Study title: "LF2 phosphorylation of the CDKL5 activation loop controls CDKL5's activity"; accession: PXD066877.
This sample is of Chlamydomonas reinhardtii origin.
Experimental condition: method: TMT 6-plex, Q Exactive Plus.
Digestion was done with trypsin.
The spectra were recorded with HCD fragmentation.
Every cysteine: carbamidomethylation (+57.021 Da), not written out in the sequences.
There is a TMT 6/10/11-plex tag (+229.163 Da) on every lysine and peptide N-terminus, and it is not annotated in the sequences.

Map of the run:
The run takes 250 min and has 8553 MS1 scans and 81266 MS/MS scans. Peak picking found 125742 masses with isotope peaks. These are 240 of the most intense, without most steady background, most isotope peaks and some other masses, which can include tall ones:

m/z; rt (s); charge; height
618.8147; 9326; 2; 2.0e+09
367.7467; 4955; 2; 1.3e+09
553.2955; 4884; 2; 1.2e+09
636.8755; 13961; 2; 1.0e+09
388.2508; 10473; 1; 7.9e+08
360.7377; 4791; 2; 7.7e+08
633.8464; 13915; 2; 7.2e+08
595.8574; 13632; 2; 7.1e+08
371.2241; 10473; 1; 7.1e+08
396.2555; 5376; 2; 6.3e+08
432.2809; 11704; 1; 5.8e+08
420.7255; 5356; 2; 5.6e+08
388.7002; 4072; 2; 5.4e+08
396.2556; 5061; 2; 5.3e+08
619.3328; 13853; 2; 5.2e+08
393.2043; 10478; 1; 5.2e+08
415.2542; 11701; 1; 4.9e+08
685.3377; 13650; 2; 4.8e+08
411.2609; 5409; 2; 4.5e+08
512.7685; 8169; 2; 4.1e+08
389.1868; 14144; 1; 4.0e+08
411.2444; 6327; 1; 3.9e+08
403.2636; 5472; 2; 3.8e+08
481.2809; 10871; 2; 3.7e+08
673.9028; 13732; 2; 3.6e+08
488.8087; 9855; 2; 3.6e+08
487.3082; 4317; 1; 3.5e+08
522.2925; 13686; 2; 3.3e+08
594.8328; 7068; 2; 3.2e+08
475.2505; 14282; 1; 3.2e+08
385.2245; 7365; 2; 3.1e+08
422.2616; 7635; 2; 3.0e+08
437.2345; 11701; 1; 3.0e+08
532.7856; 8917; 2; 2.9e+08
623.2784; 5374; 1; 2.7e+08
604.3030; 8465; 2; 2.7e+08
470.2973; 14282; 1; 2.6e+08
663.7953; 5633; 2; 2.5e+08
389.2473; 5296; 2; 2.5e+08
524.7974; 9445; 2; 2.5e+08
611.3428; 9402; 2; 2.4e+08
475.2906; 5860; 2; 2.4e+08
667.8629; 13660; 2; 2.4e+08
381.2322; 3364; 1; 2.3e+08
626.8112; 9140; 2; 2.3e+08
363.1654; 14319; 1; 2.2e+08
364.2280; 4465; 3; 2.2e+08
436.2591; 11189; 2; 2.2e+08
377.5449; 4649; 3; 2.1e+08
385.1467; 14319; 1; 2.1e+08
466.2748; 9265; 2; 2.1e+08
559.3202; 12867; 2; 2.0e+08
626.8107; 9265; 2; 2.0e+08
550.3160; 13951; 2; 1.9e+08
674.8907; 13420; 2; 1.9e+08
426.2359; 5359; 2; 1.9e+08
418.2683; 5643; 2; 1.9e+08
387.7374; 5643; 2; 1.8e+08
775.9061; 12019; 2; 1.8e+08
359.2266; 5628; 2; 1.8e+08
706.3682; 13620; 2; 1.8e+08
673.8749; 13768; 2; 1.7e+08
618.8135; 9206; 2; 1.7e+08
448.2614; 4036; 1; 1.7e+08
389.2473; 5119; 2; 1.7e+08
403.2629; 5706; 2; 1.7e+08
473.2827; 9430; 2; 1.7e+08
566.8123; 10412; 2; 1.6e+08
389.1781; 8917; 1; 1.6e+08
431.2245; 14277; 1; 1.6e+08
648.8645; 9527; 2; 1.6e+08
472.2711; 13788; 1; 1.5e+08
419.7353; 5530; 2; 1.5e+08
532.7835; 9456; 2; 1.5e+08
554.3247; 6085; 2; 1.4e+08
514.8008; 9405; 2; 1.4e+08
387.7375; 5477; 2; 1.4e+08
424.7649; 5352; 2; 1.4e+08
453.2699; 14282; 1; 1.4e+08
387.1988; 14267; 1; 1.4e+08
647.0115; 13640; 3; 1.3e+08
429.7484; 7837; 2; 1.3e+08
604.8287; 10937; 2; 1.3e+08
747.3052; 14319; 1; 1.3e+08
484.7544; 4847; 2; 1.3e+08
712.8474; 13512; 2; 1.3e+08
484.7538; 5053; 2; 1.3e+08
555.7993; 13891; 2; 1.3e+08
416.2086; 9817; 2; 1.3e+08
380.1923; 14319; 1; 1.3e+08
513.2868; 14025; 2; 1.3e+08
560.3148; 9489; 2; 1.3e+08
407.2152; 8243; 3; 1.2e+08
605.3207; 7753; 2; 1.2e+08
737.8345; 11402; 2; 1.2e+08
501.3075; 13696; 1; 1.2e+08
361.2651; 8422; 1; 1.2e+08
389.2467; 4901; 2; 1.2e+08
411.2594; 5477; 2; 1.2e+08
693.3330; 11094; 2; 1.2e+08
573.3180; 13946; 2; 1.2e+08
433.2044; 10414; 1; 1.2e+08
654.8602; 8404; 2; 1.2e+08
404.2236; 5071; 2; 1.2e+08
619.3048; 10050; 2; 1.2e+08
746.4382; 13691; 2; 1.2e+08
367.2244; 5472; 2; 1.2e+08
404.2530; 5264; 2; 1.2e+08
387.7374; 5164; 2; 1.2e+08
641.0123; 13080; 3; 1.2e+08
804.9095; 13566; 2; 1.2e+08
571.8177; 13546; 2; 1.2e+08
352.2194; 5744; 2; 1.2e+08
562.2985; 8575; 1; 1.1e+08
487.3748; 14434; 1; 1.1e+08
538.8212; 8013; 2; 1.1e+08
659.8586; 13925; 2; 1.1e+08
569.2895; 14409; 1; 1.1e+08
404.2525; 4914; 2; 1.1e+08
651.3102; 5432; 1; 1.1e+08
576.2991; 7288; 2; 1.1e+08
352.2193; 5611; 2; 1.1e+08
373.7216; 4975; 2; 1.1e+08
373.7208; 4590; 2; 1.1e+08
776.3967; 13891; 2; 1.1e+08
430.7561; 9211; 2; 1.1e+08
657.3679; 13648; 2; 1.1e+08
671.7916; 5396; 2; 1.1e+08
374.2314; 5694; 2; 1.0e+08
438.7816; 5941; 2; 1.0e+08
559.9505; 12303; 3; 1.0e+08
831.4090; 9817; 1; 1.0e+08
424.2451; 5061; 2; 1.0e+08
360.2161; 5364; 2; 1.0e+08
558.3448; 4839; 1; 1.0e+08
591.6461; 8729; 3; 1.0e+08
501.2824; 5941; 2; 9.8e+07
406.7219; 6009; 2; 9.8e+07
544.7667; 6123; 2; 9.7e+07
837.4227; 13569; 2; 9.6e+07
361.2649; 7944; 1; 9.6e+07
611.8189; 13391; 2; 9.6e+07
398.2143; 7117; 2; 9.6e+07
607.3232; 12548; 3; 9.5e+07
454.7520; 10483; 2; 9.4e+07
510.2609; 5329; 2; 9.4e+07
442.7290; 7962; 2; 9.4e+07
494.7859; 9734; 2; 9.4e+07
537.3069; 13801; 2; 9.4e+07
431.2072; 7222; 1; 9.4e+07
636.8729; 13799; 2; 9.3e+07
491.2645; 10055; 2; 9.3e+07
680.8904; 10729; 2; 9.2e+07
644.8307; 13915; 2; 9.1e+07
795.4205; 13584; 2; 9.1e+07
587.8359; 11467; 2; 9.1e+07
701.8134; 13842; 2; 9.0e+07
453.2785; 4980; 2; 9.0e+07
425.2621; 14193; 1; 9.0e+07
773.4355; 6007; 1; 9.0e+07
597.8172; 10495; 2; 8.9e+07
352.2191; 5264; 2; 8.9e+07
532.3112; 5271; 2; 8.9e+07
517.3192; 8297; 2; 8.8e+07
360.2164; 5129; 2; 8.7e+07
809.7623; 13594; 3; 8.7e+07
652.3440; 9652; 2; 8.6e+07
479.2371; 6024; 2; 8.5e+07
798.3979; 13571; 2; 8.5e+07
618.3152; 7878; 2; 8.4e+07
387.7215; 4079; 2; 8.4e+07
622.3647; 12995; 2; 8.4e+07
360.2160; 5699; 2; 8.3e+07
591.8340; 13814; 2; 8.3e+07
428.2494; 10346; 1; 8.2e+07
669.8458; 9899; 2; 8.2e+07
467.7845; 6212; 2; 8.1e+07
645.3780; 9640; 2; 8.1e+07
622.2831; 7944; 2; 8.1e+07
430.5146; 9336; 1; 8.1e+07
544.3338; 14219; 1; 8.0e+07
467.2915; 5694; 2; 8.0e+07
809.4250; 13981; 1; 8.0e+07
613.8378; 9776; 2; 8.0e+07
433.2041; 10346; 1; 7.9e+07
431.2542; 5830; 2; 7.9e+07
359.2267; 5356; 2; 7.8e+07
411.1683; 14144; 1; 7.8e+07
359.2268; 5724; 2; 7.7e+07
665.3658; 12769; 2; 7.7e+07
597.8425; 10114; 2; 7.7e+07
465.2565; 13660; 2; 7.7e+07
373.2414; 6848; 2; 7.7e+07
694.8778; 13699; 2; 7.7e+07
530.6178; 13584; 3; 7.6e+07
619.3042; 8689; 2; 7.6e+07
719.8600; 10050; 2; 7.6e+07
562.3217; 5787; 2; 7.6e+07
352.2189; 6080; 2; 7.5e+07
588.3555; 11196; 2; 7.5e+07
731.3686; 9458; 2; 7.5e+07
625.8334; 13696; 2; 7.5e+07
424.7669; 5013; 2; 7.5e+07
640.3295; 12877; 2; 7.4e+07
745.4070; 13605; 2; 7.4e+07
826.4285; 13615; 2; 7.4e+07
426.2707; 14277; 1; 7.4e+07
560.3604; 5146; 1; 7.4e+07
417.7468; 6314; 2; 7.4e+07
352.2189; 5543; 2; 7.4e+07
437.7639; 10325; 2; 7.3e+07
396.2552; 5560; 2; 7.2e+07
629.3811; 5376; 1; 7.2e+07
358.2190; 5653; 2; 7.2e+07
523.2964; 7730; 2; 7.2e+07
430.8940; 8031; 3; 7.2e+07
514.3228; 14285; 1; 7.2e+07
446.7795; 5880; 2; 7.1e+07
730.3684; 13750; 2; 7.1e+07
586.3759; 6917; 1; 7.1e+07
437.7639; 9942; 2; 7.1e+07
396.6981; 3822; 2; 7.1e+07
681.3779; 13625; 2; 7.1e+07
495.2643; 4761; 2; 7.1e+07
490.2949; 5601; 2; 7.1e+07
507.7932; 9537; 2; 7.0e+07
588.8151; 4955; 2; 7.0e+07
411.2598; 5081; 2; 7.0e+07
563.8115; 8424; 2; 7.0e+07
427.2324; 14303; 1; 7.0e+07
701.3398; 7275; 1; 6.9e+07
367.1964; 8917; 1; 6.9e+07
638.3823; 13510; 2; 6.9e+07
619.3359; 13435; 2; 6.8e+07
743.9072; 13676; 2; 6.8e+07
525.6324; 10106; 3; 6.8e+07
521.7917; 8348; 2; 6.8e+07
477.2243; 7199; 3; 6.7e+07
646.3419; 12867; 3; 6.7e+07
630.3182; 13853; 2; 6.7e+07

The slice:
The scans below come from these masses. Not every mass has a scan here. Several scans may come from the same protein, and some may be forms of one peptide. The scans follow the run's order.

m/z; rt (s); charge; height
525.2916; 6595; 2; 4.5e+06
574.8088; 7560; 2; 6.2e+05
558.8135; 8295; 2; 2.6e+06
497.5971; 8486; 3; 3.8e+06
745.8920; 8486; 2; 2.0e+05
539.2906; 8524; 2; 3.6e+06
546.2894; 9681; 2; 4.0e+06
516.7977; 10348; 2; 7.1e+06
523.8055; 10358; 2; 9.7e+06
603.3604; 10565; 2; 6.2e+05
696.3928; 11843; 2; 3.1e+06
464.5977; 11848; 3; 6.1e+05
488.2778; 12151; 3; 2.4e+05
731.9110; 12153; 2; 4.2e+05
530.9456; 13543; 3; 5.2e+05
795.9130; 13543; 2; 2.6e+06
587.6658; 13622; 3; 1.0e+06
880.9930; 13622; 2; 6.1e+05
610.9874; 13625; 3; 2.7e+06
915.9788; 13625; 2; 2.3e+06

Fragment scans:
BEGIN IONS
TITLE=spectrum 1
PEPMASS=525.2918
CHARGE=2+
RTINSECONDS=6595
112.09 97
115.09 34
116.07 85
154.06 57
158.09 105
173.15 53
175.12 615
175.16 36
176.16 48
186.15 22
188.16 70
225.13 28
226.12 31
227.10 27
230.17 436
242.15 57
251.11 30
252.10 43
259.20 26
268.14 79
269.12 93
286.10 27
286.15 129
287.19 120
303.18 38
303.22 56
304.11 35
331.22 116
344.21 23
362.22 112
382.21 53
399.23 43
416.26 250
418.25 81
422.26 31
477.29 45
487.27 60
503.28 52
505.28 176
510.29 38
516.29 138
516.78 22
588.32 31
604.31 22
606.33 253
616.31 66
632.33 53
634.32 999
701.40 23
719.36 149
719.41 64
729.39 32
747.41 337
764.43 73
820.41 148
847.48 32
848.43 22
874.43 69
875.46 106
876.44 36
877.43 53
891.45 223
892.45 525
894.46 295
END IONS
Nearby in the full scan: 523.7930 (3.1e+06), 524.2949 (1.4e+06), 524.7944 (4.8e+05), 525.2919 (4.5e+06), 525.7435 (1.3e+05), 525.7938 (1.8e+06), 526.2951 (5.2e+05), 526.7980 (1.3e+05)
Peak annotations:
- 175.12: y(1)+
- 303.18: y(2)+
- 416.26: y(3)+
- 632.33: y(5)+
- 719.36: y(6)+
- 331.22: b(1)+
- 418.25: b(2)+
- 505.28: b(3)+
- 634.32: b(4)+
- 747.41: b(5)+
- 875.46: b(6)+
- 158.09: y(1)-NH3+
- 286.15: y(2)-NH3+
- 399.23: y(3)-NH3+
- 487.27: b(3)-H2O+
- 616.31: b(4)-H2O+
- 729.39: b(5)-H2O+
- 303.22: a(1)+
- 477.29: a(3)+
- 606.33: a(4)+
- 719.41: a(5)+
- 516.29: precursor-H2O++
- 516.78: precursor-NH3++
- 242.15: int(LQ)
- 286.10: int(SSE-H2O)
- 304.11: int(SSE)
- 112.09: Imm-R-NH3
- 230.17: intact tag
Proposed sequence: TSSELQR, 99%
Source protein: Uncharacterized protein (CHLRE_12g542700v5, A0A2K3D6S4)

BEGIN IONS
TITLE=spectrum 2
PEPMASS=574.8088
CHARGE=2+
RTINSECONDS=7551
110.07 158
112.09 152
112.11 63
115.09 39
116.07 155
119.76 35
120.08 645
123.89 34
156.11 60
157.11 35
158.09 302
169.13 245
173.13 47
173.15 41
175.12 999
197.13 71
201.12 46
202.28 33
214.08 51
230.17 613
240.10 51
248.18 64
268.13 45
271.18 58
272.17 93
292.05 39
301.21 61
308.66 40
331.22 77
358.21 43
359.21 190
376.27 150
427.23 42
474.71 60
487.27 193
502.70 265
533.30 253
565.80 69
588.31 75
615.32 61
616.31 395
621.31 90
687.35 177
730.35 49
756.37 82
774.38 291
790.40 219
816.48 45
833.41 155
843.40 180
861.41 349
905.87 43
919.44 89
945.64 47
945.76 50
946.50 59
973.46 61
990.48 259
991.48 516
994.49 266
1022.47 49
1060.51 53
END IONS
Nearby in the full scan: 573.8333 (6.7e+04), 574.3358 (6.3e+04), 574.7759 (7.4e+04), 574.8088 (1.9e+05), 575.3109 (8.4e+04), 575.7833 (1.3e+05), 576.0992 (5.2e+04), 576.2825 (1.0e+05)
Peak annotations:
- 175.12: y(1)+
- 533.30: y(5)+
- 790.40: y(7)+
- 359.21: b(1)+
- 487.27: b(2)+
- 616.31: b(3)+
- 687.35: b(4)+
- 774.38: b(5)+
- 861.41: b(6)+
- 157.11: y(1)-H2O+
- 158.09: y(1)-NH3+
- 271.18: y(2)-NH3+
- 358.21: y(3)-NH3+
- 756.37: b(5)-H2O+
- 843.40: b(6)-H2O+
- 331.22: a(1)+
- 588.31: a(3)+
- 833.41: a(6)+
- 565.80: precursor-H2O++
- 173.13: int(SL-CO)
- 201.12: int(SL)
- 112.09: Imm-R-NH3
- 230.17: intact tag
Proposed sequence: EQEASSLR, 95%
Source protein: Uncharacterized protein (CHLRE_12g542700v5, A0A2K3D6S4)

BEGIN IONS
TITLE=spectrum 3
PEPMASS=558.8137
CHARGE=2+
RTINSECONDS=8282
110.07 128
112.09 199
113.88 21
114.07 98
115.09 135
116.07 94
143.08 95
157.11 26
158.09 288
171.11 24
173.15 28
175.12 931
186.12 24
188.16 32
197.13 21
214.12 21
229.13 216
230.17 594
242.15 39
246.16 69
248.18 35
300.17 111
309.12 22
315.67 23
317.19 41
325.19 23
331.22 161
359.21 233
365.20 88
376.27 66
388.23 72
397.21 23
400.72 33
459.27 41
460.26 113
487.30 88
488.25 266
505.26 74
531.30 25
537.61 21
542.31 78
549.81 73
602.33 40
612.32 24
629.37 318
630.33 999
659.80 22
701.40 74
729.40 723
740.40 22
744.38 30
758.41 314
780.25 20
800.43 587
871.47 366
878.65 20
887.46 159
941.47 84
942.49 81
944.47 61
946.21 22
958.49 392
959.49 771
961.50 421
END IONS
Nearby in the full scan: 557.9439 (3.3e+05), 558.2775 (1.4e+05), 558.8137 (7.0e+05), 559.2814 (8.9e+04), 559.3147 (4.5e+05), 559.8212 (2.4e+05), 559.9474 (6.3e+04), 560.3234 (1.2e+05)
Peak annotations:
- 175.12: y(1)+
- 246.16: y(2)+
- 317.19: y(3)+
- 388.23: y(4)+
- 487.30: y(5)+
- 629.37: y(7)+
- 758.41: y(8)+
- 359.21: b(1)+
- 488.25: b(2)+
- 630.33: b(4)+
- 729.40: b(5)+
- 800.43: b(6)+
- 871.47: b(7)+
- 157.11: y(1)-H2O+
- 158.09: y(1)-NH3+
- 229.13: y(2)-NH3+
- 300.17: y(3)-NH3+
- 740.40: y(8)-H2O+
- 612.32: b(4)-H2O+
- 331.22: a(1)+
- 460.26: a(2)+
- 531.30: a(3)+
- 602.33: a(4)+
- 701.40: a(5)+
- 549.81: precursor-H2O++
- 115.09: int(AA-CO)
- 143.08: int(AA)
- 171.11: int(AV)
- 214.12: int(AAA)
- 242.15: int(AAV)
- 112.09: Imm-R-NH3
- 230.17: intact tag
Proposed sequence: EEAAVAAAR, 95%
Source protein: Uncharacterized protein (CHLRE_12g542700v5, A0A2K3D6S4)

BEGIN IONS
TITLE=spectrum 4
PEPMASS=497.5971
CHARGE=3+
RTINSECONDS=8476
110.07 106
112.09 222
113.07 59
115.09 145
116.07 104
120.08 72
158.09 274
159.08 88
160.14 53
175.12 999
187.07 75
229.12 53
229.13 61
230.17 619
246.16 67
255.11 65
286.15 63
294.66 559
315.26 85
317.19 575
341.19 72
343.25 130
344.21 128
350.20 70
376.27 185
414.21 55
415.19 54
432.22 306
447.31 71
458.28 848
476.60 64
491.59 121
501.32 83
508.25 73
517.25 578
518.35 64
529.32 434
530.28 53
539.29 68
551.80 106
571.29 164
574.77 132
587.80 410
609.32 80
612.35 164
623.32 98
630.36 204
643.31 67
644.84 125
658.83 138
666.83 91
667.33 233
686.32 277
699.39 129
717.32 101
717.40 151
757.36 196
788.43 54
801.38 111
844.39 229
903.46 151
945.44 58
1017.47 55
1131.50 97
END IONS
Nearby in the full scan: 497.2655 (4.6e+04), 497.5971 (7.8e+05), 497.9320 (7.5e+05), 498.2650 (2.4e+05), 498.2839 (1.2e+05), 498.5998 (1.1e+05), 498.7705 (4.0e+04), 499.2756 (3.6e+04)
Peak annotations:
- 175.12: y(1)+
- 246.16: y(2)+
- 317.19: y(3)+
- 432.22: y(4)+
- 294.66: y(5)++
- 517.25: y(10)++
- 574.77: y(11)++
- 343.25: b(1)+
- 458.28: b(2)+
- 529.32: b(3)+
- 630.36: b(4)+
- 717.40: b(5)+
- 788.43: b(6)+
- 903.46: b(7)+
- 530.28: b(8)++
- 587.80: b(9)++
- 623.32: b(10)++
- 658.83: b(11)++
- 158.09: y(1)-NH3+
- 229.13: y(2)-NH3+
- 414.21: y(4)-H2O+
- 415.19: y(4)-NH3+
- 571.29: y(5)-NH3+
- 286.15: y(5)-NH3++
- 686.32: y(6)-NH3+
- 757.36: y(7)-NH3+
- 844.39: y(8)-NH3+
- 945.44: y(9)-NH3+
- 508.25: y(10)-H2O++
- 1131.50: y(11)-NH3+
- 612.35: b(4)-H2O+
- 699.39: b(5)-H2O+
- 315.26: a(1)+
- 501.32: a(3)+
- 491.59: precursor-H2O+++
- 159.08: int(SA)
- 187.07: int(DA)
- 112.09: Imm-R-NH3
- 230.17: intact tag
Proposed sequence: LDATSADRDAAR, 99%
Source protein: Uncharacterized protein (CHLRE_12g542700v5, A0A2K3D6S4)

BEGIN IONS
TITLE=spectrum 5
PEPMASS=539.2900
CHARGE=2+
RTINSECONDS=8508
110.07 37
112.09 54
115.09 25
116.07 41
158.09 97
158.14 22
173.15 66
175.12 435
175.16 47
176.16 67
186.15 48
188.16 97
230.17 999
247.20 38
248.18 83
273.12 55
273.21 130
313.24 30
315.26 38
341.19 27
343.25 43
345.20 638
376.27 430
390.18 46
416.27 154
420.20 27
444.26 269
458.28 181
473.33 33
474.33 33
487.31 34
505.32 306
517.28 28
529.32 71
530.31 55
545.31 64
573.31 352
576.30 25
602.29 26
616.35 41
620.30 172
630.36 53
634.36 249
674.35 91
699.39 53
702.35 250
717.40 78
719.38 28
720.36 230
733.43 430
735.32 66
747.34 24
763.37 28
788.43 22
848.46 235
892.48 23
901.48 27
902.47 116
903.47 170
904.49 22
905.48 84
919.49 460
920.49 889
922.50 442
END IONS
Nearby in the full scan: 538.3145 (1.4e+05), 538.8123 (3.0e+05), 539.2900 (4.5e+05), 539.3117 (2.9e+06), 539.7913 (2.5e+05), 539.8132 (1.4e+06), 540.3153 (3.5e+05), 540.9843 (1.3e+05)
Against scan 4, the neutral mass is about 413.20 Da lighter. Recurring here: that scan's b(1)+, b(2)+, b(3)+, b(4)+, b(5)+, b(6)+, b(7)+ and y(1)+.
Peak annotations:
- 175.12: y(1)+
- 620.30: y(6)+
- 735.32: y(7)+
- 343.25: b(1)+
- 458.28: b(2)+
- 529.32: b(3)+
- 630.36: b(4)+
- 717.40: b(5)+
- 788.43: b(6)+
- 903.47: b(7)+
- 158.09: y(1)-NH3+
- 273.12: y(2)-NH3+
- 602.29: y(6)-H2O+
- 699.39: b(5)-H2O+
- 315.26: a(1)+
- 112.09: Imm-R-NH3
- 230.17: intact tag
Proposed sequence: LDATSADR, 99%
Source protein: Uncharacterized protein (CHLRE_12g542700v5, A0A2K3D6S4)

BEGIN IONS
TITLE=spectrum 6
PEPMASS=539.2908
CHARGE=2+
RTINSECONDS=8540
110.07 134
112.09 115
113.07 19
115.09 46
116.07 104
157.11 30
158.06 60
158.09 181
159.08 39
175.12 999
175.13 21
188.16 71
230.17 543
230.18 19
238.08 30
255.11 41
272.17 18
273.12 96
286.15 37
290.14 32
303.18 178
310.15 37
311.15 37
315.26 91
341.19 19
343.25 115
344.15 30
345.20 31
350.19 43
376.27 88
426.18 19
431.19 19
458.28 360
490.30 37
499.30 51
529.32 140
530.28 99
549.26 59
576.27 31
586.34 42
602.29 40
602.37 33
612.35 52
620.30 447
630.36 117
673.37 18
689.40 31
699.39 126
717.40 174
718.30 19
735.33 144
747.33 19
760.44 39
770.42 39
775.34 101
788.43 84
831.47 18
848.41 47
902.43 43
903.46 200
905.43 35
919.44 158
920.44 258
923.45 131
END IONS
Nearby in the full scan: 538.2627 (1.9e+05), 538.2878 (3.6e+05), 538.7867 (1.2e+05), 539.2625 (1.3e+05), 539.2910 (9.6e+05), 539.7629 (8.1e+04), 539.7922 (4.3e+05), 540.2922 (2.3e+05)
Same precursor as scan 5. Shared peaks include that scan's b(3)+, b(4)+, b(5)+, b(6)+, b(7)+, y(1)+, y(6)+ and y(7)+.
Peak annotations:
- 175.12: y(1)+
- 290.14: y(2)+
- 549.26: y(5)+
- 620.30: y(6)+
- 735.33: y(7)+
- 343.25: b(1)+
- 458.28: b(2)+
- 529.32: b(3)+
- 630.36: b(4)+
- 717.40: b(5)+
- 788.43: b(6)+
- 903.46: b(7)+
- 157.11: y(1)-H2O+
- 158.09: y(1)-NH3+
- 273.12: y(2)-NH3+
- 344.15: y(3)-NH3+
- 431.19: y(4)-NH3+
- 602.29: y(6)-H2O+
- 718.30: y(7)-NH3+
- 612.35: b(4)-H2O+
- 699.39: b(5)-H2O+
- 770.42: b(6)-H2O+
- 315.26: a(1)+
- 602.37: a(4)+
- 689.40: a(5)+
- 760.44: a(6)+
- 530.28: precursor-H2O++
- 159.08: int(SA)
- 112.09: Imm-R-NH3
- 230.17: intact tag
Proposed sequence: LDATSADR, 99%
Source protein: Uncharacterized protein (CHLRE_12g542700v5, A0A2K3D6S4)

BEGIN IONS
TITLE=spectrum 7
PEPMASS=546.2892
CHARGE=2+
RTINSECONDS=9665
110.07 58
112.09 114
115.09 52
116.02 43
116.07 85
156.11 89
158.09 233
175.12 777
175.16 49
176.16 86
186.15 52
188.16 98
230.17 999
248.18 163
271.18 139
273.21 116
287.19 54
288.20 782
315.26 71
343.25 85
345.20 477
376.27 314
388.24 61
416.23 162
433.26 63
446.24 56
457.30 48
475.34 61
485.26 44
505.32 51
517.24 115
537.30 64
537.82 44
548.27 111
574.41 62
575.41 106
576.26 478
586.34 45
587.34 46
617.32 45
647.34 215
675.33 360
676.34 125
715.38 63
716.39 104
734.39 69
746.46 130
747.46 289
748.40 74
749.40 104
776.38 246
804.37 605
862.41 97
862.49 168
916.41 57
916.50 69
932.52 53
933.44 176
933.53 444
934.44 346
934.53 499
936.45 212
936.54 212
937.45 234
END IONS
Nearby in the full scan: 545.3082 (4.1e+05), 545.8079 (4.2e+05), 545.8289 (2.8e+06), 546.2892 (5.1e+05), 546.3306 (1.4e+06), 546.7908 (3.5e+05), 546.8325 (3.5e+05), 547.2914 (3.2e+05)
Peak annotations:
- 175.12: y(1)+
- 288.20: y(2)+
- 676.34: y(5)+
- 287.19: b(1)+
- 416.23: b(2)+
- 576.26: b(3)+
- 675.33: b(4)+
- 804.37: b(5)+
- 158.09: y(1)-NH3+
- 271.18: y(2)-NH3+
- 388.24: a(2)+
- 548.27: a(3)+
- 647.34: a(4)+
- 776.38: a(5)+
- 112.09: Imm-R-NH3
- 230.17: intact tag
Proposed sequence: GECVELR, 98%
Source protein: Uncharacterized protein (CHLRE_12g542700v5, A0A2K3D6S4)

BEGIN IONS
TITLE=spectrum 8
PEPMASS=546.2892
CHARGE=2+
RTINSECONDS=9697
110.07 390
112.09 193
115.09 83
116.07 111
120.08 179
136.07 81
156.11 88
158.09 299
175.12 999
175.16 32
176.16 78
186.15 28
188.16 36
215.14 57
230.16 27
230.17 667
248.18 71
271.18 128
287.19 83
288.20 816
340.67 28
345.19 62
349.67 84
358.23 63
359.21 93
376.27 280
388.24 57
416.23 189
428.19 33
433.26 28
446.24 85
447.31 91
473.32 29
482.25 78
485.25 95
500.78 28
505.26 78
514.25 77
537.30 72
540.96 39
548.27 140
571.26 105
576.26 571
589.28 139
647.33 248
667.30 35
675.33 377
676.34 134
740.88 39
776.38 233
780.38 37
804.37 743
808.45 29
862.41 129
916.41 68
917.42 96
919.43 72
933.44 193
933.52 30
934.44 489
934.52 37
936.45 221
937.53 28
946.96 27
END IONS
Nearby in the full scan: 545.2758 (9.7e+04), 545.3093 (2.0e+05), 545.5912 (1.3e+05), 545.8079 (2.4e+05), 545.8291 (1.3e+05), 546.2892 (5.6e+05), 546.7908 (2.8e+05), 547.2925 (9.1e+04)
Same precursor as scan 7. Shared peaks include scan 7's b(1)+, b(2)+, b(3)+, b(4)+, b(5)+, y(1)+, y(2)+ and y(5)+.
Peak annotations:
- 175.12: y(1)+
- 288.20: y(2)+
- 676.34: y(5)+
- 287.19: b(1)+
- 416.23: b(2)+
- 576.26: b(3)+
- 675.33: b(4)+
- 804.37: b(5)+
- 158.09: y(1)-NH3+
- 271.18: y(2)-NH3+
- 388.24: a(2)+
- 548.27: a(3)+
- 647.33: a(4)+
- 776.38: a(5)+
- 112.09: Imm-R-NH3
- 230.17: intact tag
Proposed sequence: GECVELR, 99%
Source protein: Uncharacterized protein (CHLRE_12g542700v5, A0A2K3D6S4)

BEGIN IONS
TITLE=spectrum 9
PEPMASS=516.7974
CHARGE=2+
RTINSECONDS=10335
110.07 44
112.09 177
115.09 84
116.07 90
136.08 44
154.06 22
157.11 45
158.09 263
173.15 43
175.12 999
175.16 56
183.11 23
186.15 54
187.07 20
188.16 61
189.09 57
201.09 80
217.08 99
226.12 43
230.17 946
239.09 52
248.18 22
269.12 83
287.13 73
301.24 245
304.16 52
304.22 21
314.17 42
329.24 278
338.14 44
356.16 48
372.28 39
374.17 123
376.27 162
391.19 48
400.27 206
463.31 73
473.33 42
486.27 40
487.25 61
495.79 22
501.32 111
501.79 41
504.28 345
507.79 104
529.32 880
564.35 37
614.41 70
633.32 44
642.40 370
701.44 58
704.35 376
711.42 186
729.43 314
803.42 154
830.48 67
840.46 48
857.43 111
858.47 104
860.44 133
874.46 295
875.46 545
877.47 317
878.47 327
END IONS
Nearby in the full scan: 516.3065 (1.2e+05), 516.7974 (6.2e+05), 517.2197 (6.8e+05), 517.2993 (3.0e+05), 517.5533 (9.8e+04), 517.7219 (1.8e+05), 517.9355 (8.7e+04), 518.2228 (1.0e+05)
Peak annotations:
- 175.12: y(1)+
- 304.16: y(2)+
- 391.19: y(3)+
- 504.28: y(4)+
- 633.32: y(5)+
- 704.35: y(6)+
- 329.24: b(1)+
- 400.27: b(2)+
- 529.32: b(3)+
- 642.40: b(4)+
- 729.43: b(5)+
- 858.47: b(6)+
- 157.11: y(1)-H2O+
- 158.09: y(1)-NH3+
- 287.13: y(2)-NH3+
- 374.17: y(3)-NH3+
- 486.27: y(4)-H2O+
- 487.25: y(4)-NH3+
- 711.42: b(5)-H2O+
- 840.46: b(6)-H2O+
- 301.24: a(1)+
- 372.28: a(2)+
- 501.32: a(3)+
- 614.41: a(4)+
- 701.44: a(5)+
- 830.48: a(6)+
- 507.79: precursor-H2O++
- 189.09: int(SE-CO)
- 201.09: int(AE)
- 217.08: int(SE)
- 314.17: int(AEL)
- 112.09: Imm-R-NH3
- 230.17: intact tag
Proposed sequence: VAELSER, 99%
Source protein: Uncharacterized protein (CHLRE_12g542700v5, A0A2K3D6S4)

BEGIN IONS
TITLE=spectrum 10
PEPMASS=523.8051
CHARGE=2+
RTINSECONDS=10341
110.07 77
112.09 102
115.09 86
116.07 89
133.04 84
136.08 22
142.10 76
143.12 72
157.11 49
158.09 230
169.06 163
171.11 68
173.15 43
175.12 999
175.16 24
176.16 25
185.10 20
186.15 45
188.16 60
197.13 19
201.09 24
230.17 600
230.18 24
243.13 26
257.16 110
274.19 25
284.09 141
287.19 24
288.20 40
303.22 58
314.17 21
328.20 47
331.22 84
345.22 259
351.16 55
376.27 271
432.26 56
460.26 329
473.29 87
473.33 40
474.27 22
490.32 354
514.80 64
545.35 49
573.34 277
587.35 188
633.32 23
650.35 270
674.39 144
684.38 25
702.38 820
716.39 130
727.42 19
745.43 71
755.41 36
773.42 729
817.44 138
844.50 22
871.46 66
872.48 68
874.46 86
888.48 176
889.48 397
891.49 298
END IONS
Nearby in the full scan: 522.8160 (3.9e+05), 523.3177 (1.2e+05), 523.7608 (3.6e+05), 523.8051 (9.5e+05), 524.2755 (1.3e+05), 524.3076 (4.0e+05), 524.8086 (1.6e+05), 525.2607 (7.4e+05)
Peak annotations:
- 175.12: y(1)+
- 274.19: y(2)+
- 345.22: y(3)+
- 474.27: y(4)+
- 587.35: y(5)+
- 716.39: y(6)+
- 331.22: b(1)+
- 460.26: b(2)+
- 573.34: b(3)+
- 702.38: b(4)+
- 773.42: b(5)+
- 157.11: y(1)-H2O+
- 158.09: y(1)-NH3+
- 257.16: y(2)-NH3+
- 328.20: y(3)-NH3+
- 684.38: b(4)-H2O+
- 755.41: b(5)-H2O+
- 303.22: a(1)+
- 432.26: a(2)+
- 545.35: a(3)+
- 674.39: a(4)+
- 745.43: a(5)+
- 514.80: precursor-H2O++
- 143.12: int(AV-CO)
- 171.11: int(AV)
- 201.09: int(EA)
- 243.13: int(EL)
- 314.17: int(LEA)
- 112.09: Imm-R-NH3
- 230.17: intact tag
Proposed sequence: TELEAVR, 99%
Source protein: Uncharacterized protein (CHLRE_12g542700v5, A0A2K3D6S4)

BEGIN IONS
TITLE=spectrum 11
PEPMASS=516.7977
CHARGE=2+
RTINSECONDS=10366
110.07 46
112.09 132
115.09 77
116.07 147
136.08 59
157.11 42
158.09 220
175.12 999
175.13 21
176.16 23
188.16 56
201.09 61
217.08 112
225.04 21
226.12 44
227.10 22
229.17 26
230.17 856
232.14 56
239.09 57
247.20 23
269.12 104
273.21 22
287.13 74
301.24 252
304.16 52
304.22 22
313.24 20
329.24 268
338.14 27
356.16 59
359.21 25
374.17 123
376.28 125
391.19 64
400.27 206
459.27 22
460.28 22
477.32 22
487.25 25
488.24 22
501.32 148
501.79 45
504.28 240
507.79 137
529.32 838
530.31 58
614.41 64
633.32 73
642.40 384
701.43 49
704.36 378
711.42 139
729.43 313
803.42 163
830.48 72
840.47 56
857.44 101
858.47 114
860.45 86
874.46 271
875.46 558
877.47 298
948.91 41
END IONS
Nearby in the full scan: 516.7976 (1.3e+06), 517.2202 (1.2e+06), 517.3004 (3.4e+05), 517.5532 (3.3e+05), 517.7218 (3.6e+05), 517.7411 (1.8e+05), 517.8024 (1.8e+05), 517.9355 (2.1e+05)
Same precursor as scan 9. Recurring here: scan 9's b(5)+, b(6)+, y(1)+, y(2)+, y(3)+, y(4)+, y(5)+ and y(6)+.
Peak annotations:
- 175.12: y(1)+
- 304.16: y(2)+
- 391.19: y(3)+
- 504.28: y(4)+
- 633.32: y(5)+
- 704.36: y(6)+
- 329.24: b(1)+
- 400.27: b(2)+
- 529.32: b(3)+
- 642.40: b(4)+
- 729.43: b(5)+
- 858.47: b(6)+
- 157.11: y(1)-H2O+
- 158.09: y(1)-NH3+
- 287.13: y(2)-NH3+
- 374.17: y(3)-NH3+
- 487.25: y(4)-NH3+
- 711.42: b(5)-H2O+
- 840.47: b(6)-H2O+
- 301.24: a(1)+
- 501.32: a(3)+
- 614.41: a(4)+
- 701.43: a(5)+
- 830.48: a(6)+
- 507.79: precursor-H2O++
- 201.09: int(AE)
- 217.08: int(SE)
- 112.09: Imm-R-NH3
- 230.17: intact tag
Proposed sequence: VAELSER, 99%
Source protein: Uncharacterized protein (CHLRE_12g542700v5, A0A2K3D6S4)

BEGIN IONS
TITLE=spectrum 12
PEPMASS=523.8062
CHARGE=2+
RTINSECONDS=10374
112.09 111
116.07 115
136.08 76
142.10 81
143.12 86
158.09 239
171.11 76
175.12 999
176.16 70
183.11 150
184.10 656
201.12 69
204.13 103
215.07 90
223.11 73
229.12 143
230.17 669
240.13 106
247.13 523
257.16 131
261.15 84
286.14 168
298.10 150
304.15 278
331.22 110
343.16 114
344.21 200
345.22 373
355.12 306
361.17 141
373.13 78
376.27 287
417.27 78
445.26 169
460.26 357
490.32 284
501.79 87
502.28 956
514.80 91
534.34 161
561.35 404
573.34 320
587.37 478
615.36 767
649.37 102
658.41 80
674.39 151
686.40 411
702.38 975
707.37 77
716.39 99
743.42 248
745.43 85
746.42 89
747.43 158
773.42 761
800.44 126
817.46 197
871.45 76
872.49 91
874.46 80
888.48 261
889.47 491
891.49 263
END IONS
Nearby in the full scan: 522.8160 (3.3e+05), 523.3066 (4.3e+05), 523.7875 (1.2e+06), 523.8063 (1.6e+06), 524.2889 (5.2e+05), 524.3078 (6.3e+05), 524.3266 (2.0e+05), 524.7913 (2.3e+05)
The same precursor as scan 10. Recurring here: scan 10's b(1)+, b(2)+, b(3)+, b(4)+, b(5)+, y(1)+, y(3)+ and y(6)+.
Peak annotations:
- 175.12: y(1)+
- 345.22: y(3)+
- 716.39: y(6)+
- 331.22: b(1)+
- 460.26: b(2)+
- 573.34: b(3)+
- 702.38: b(4)+
- 773.42: b(5)+
- 872.49: b(6)+
- 158.09: y(1)-NH3+
- 257.16: y(2)-NH3+
- 674.39: a(4)+
- 745.43: a(5)+
- 514.80: precursor-H2O++
- 112.09: Imm-R-NH3
- 230.17: intact tag
Proposed sequence: TELEAVR, 98%
Source protein: Uncharacterized protein (CHLRE_12g542700v5, A0A2K3D6S4)

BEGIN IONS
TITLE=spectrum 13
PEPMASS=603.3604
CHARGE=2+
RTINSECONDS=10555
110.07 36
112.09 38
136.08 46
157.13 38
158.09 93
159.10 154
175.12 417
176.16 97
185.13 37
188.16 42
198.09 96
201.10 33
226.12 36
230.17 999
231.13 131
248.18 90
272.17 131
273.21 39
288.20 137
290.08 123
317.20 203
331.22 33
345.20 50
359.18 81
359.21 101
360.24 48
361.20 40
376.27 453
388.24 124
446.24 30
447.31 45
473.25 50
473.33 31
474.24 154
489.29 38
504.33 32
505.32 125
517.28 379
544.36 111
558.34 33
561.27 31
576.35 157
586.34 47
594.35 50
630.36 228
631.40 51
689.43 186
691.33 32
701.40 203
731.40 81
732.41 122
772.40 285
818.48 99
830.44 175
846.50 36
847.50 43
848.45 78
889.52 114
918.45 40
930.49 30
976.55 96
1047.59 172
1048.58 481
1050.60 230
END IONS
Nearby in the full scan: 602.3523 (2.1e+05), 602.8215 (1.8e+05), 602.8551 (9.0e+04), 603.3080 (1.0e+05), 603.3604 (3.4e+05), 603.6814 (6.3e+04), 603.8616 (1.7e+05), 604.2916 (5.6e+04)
Peak annotations:
- 376.27: y(1)+
- 505.32: y(2)+
- 576.35: y(3)+
- 689.43: y(4)+
- 818.48: y(5)+
- 889.52: y(6)+
- 317.20: b(1)+
- 388.24: b(2)+
- 517.28: b(3)+
- 630.36: b(4)+
- 701.40: b(5)+
- 830.44: b(6)+
- 558.34: y(3)-H2O+
- 360.24: a(2)+
- 489.29: a(3)+
- 594.35: precursor-H2O++
- 230.17: intact tag
Proposed sequence: SAELAEK, 99%
Source protein: Uncharacterized protein (CHLRE_12g542700v5, A0A2K3D6S4)

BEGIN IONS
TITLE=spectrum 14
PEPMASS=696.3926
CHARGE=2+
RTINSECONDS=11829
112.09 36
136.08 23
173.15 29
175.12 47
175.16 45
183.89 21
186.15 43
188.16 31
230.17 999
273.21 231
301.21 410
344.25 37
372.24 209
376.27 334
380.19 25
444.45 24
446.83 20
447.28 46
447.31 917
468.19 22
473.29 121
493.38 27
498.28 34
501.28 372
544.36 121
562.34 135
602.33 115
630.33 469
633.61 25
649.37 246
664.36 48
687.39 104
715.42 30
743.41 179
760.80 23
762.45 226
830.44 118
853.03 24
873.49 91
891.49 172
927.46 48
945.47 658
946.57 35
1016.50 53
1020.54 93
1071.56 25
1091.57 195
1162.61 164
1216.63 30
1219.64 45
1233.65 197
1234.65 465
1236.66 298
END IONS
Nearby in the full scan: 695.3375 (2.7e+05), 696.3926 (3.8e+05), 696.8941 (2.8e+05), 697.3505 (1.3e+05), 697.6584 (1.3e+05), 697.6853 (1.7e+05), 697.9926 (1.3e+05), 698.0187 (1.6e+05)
Peak annotations:
- 376.27: y(1)+
- 447.31: y(2)+
- 562.34: y(3)+
- 649.37: y(4)+
- 762.45: y(5)+
- 891.49: y(6)+
- 1020.54: y(7)+
- 1091.57: y(8)+
- 301.21: b(1)+
- 372.24: b(2)+
- 501.28: b(3)+
- 630.33: b(4)+
- 743.41: b(5)+
- 830.44: b(6)+
- 945.47: b(7)+
- 1016.50: b(8)+
- 873.49: y(6)-H2O+
- 927.46: b(7)-H2O+
- 273.21: a(1)+
- 344.25: a(2)+
- 473.29: a(3)+
- 602.33: a(4)+
- 687.39: precursor-H2O++
- 230.17: intact tag
Proposed sequence: AAEELSDAK, 99%
Source protein: Uncharacterized protein (CHLRE_12g542700v5, A0A2K3D6S4)

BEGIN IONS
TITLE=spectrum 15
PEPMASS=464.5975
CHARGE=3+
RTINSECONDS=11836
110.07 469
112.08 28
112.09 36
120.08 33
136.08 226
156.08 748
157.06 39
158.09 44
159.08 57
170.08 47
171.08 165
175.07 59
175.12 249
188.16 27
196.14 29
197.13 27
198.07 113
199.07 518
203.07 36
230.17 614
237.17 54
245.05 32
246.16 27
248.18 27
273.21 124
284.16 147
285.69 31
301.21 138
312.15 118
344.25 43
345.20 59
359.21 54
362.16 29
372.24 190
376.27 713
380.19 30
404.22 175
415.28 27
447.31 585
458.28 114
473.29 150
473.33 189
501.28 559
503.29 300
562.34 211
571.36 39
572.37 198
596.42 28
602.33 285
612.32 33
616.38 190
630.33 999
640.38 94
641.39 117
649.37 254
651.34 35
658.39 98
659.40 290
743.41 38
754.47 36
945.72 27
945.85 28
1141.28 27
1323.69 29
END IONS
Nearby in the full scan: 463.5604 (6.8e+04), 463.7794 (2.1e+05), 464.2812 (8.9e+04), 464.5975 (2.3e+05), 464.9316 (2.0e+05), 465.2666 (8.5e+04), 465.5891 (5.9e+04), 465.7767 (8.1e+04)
The same neutral mass as scan 14, in a different charge state and at about the same time. Recurring here: that scan's b(2)+, b(3)+, b(4)+, b(5)+, y(1)+, y(2)+, y(3)+ and y(4)+.
Peak annotations:
- 376.27: y(1)+
- 447.31: y(2)+
- 562.34: y(3)+
- 649.37: y(4)+
- 301.21: b(1)+
- 372.24: b(2)+
- 501.28: b(3)+
- 630.33: b(4)+
- 743.41: b(5)+
- 612.32: b(4)-H2O+
- 273.21: a(1)+
- 344.25: a(2)+
- 473.29: a(3)+
- 602.33: a(4)+
- 230.17: intact tag
Proposed sequence: AAEELSDAK, 99%
Source protein: Uncharacterized protein (CHLRE_12g542700v5, A0A2K3D6S4)

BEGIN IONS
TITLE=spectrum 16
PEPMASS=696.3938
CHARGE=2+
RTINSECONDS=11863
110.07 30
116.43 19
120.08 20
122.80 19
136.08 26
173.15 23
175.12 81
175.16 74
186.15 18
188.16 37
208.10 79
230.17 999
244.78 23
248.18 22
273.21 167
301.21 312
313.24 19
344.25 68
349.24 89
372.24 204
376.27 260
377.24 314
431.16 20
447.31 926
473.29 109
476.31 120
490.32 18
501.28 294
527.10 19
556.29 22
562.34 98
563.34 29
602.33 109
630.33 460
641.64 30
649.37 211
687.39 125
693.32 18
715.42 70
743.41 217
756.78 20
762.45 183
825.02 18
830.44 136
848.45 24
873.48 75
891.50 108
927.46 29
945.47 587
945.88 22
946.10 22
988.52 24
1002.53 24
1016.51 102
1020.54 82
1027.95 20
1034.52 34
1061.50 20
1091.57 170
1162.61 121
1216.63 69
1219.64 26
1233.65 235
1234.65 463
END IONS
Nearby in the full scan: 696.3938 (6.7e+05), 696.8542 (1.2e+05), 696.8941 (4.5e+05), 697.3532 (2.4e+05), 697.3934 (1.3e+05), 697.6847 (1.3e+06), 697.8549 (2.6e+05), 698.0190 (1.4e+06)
Same neutral mass as scan 15, at another charge and at about the same time. Recurring here: that scan's b(2)+, b(3)+, b(4)+, b(5)+, y(1)+, y(2)+, y(3)+ and y(4)+.
Peak annotations:
- 376.27: y(1)+
- 447.31: y(2)+
- 562.34: y(3)+
- 649.37: y(4)+
- 762.45: y(5)+
- 891.50: y(6)+
- 1020.54: y(7)+
- 1091.57: y(8)+
- 301.21: b(1)+
- 372.24: b(2)+
- 501.28: b(3)+
- 630.33: b(4)+
- 743.41: b(5)+
- 830.44: b(6)+
- 945.47: b(7)+
- 1016.51: b(8)+
- 873.48: y(6)-H2O+
- 1002.53: y(7)-H2O+
- 927.46: b(7)-H2O+
- 273.21: a(1)+
- 344.25: a(2)+
- 473.29: a(3)+
- 602.33: a(4)+
- 715.42: a(5)+
- 988.52: a(8)+
- 687.39: precursor-H2O++
- 230.17: intact tag
Proposed sequence: AAEELSDAK, 99%
Source protein: Uncharacterized protein (CHLRE_12g542700v5, A0A2K3D6S4)

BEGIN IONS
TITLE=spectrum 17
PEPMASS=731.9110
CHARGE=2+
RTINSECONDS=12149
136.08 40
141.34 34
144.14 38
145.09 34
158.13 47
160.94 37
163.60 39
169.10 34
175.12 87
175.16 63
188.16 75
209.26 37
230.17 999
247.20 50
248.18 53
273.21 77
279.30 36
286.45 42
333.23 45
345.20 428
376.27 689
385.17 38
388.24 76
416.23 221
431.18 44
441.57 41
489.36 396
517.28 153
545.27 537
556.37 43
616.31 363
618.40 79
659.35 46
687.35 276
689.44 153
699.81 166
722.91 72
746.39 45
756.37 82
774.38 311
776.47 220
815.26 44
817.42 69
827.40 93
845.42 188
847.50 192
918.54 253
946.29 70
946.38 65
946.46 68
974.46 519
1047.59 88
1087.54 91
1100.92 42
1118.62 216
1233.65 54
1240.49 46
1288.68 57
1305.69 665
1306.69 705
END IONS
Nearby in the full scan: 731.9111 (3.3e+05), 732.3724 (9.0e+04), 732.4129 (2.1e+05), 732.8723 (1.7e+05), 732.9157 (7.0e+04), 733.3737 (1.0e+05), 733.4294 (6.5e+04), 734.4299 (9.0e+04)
Peak annotations:
- 376.27: y(1)+
- 489.36: y(2)+
- 618.40: y(3)+
- 689.44: y(4)+
- 776.47: y(5)+
- 847.50: y(6)+
- 918.54: y(7)+
- 1047.59: y(8)+
- 1118.62: y(9)+
- 345.20: b(1)+
- 416.23: b(2)+
- 545.27: b(3)+
- 616.31: b(4)+
- 687.35: b(5)+
- 774.38: b(6)+
- 845.42: b(7)+
- 974.46: b(8)+
- 1087.54: b(9)+
- 756.37: b(6)-H2O+
- 827.40: b(7)-H2O+
- 388.24: a(2)+
- 517.28: a(3)+
- 659.35: a(5)+
- 817.42: a(7)+
- 946.46: a(8)+
- 722.91: precursor-H2O++
- 230.17: intact tag
Proposed sequence: DAEAASAELK, 99%
Source protein: Uncharacterized protein (CHLRE_12g542700v5, A0A2K3D6S4)

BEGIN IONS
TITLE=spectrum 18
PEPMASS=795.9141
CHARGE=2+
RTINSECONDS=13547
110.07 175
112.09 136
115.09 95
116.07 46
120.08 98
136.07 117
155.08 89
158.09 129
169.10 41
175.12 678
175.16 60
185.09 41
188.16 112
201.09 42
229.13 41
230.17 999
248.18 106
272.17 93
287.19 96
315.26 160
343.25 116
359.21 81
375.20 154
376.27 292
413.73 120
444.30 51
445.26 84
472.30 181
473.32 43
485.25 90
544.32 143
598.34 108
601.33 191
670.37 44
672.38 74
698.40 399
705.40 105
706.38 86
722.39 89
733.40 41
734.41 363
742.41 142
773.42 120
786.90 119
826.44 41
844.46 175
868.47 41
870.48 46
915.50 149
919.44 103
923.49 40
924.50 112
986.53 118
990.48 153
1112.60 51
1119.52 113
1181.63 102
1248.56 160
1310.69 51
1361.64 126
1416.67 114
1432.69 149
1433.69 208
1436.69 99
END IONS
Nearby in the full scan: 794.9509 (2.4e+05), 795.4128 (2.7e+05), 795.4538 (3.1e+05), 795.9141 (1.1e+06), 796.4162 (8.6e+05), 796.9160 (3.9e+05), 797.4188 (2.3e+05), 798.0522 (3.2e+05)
Peak annotations:
- 175.12: y(1)+
- 375.20: y(3)+
- 919.44: y(9)+
- 990.48: y(10)+
- 1119.52: y(11)+
- 1248.56: y(12)+
- 343.25: b(1)+
- 472.30: b(2)+
- 601.33: b(3)+
- 672.38: b(4)+
- 773.42: b(5)+
- 844.46: b(6)+
- 915.50: b(7)+
- 986.53: b(8)+
- 158.09: y(1)-NH3+
- 826.44: b(6)-H2O+
- 315.26: a(1)+
- 444.30: a(2)+
- 786.90: precursor-H2O++
- 112.09: Imm-R-NH3
- 230.17: intact tag
Proposed sequence: LEEATAAATEAER, 99%
Source protein: Uncharacterized protein (CHLRE_12g542700v5, A0A2K3D6S4)

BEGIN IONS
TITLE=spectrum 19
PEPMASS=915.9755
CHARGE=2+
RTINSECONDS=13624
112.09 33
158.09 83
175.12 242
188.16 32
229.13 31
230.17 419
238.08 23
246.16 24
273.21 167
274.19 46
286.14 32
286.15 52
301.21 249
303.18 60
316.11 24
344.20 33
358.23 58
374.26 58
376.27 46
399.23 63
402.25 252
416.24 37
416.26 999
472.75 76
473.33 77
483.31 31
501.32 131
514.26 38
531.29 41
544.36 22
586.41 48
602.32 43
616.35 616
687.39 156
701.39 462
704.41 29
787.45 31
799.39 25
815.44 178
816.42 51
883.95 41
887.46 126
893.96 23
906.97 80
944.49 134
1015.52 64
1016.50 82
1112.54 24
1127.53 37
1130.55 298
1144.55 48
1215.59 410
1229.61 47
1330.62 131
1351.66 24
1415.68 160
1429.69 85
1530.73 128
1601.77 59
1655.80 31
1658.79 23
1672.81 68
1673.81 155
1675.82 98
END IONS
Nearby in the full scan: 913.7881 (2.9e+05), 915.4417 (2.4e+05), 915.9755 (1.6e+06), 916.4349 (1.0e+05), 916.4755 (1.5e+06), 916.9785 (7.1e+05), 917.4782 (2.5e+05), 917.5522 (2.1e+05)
Peak annotations:
- 175.12: y(1)+
- 246.16: y(2)+
- 303.18: y(3)+
- 416.26: y(4)+
- 531.29: y(5)+
- 602.32: y(6)+
- 701.39: y(7)+
- 816.42: y(8)+
- 887.46: y(9)+
- 1016.50: y(10)+
- 1144.55: y(11)+
- 1215.59: y(12)+
- 1330.62: y(13)+
- 1429.69: y(14)+
- 1530.73: y(15)+
- 301.21: b(1)+
- 402.25: b(2)+
- 501.32: b(3)+
- 616.35: b(4)+
- 687.39: b(5)+
- 815.44: b(6)+
- 944.49: b(7)+
- 1015.52: b(8)+
- 1130.55: b(9)+
- 1229.61: b(10)+
- 1415.68: b(12)+
- 158.09: y(1)-NH3+
- 229.13: y(2)-NH3+
- 286.15: y(3)-NH3+
- 399.23: y(4)-NH3+
- 514.26: y(5)-NH3+
- 799.39: y(8)-NH3+
- 1127.53: y(11)-NH3+
- 483.31: b(3)-H2O+
- 1112.54: b(9)-H2O+
- 273.21: a(1)+
- 374.26: a(2)+
- 473.33: a(3)+
- 787.45: a(6)+
- 906.97: precursor-H2O++
- 316.11: int(EAD)
- 112.09: Imm-R-NH3
- 230.17: intact tag
Proposed sequence: ATVDAQEADVADLGAR, 99%
Source protein: Uncharacterized protein (CHLRE_12g542700v5, A0A2K3D6S4)

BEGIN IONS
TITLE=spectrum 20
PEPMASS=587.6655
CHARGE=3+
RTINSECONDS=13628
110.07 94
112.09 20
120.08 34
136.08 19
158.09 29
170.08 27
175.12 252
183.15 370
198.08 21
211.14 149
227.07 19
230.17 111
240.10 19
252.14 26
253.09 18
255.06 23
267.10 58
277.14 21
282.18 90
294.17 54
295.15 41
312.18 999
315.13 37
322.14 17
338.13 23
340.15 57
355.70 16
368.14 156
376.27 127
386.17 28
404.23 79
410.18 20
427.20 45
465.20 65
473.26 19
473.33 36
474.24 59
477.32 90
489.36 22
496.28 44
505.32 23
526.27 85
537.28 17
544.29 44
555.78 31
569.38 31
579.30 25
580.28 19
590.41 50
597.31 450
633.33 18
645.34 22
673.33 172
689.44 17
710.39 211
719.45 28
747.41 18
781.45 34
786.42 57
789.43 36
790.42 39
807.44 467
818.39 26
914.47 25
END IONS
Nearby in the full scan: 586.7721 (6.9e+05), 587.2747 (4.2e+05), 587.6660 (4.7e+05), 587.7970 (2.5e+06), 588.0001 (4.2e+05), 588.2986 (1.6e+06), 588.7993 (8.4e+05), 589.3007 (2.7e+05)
Peak annotations:
- 376.27: y(1)+
- 477.32: y(2)+
- 590.41: y(3)+
- 719.45: y(4)+
- 473.26: b(2)+
- 544.29: b(3)+
- 673.33: b(4)+
- 786.42: b(5)+
- 914.47: b(6)+
- 645.34: a(4)+
- 230.17: intact tag
Proposed sequence: ENAELQQELTK, 90%
Source protein: Uncharacterized protein (CHLRE_12g542700v5, A0A2K3D6S4)

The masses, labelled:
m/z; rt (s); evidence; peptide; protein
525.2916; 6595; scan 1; TSSELQR; Uncharacterized protein (A0A2K3D6S4)
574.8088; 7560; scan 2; EQEASSLR; Uncharacterized protein (A0A2K3D6S4)
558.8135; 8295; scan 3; EEAAVAAAR; Uncharacterized protein (A0A2K3D6S4)
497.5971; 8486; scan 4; LDATSADRDAAR; Uncharacterized protein (A0A2K3D6S4)
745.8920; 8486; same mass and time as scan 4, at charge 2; LDATSADRDAAR; Uncharacterized protein (A0A2K3D6S4)
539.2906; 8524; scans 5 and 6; LDATSADR; Uncharacterized protein (A0A2K3D6S4)
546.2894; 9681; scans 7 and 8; GECVELR; Uncharacterized protein (A0A2K3D6S4)
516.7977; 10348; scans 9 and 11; VAELSER; Uncharacterized protein (A0A2K3D6S4)
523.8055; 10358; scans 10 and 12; TELEAVR; Uncharacterized protein (A0A2K3D6S4)
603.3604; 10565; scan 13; SAELAEK; Uncharacterized protein (A0A2K3D6S4)
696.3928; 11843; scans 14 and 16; AAEELSDAK; Uncharacterized protein (A0A2K3D6S4)
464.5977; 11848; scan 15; AAEELSDAK; Uncharacterized protein (A0A2K3D6S4)
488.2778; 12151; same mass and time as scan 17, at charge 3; DAEAASAELK; Uncharacterized protein (A0A2K3D6S4)
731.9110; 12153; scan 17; DAEAASAELK; Uncharacterized protein (A0A2K3D6S4)
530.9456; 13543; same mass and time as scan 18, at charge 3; LEEATAAATEAER; Uncharacterized protein (A0A2K3D6S4)
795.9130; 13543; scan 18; LEEATAAATEAER; Uncharacterized protein (A0A2K3D6S4)
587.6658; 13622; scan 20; ENAELQQELTK; Uncharacterized protein (A0A2K3D6S4)
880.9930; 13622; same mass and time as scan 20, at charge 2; ENAELQQELTK; Uncharacterized protein (A0A2K3D6S4)
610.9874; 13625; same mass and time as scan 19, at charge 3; ATVDAQEADVADLGAR; Uncharacterized protein (A0A2K3D6S4)
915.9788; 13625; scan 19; ATVDAQEADVADLGAR; Uncharacterized protein (A0A2K3D6S4)

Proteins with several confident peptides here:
- Scans 1, 2, 3, 4, 5, 6, 7, 8, 9, 10, 11, 12, 13, 14, 15, 16, 17, 18, 19 and 20: 14 peptides of Uncharacterized protein (CHLRE_12g542700v5, A0A2K3D6S4). These scans cover residues 96-113, 703-712, 836-848, 976-993, 1001-1007, 1029-1035, 1087-1098, 1126-1132, 1192-1198 and 1217-1240 of its 1736 residues.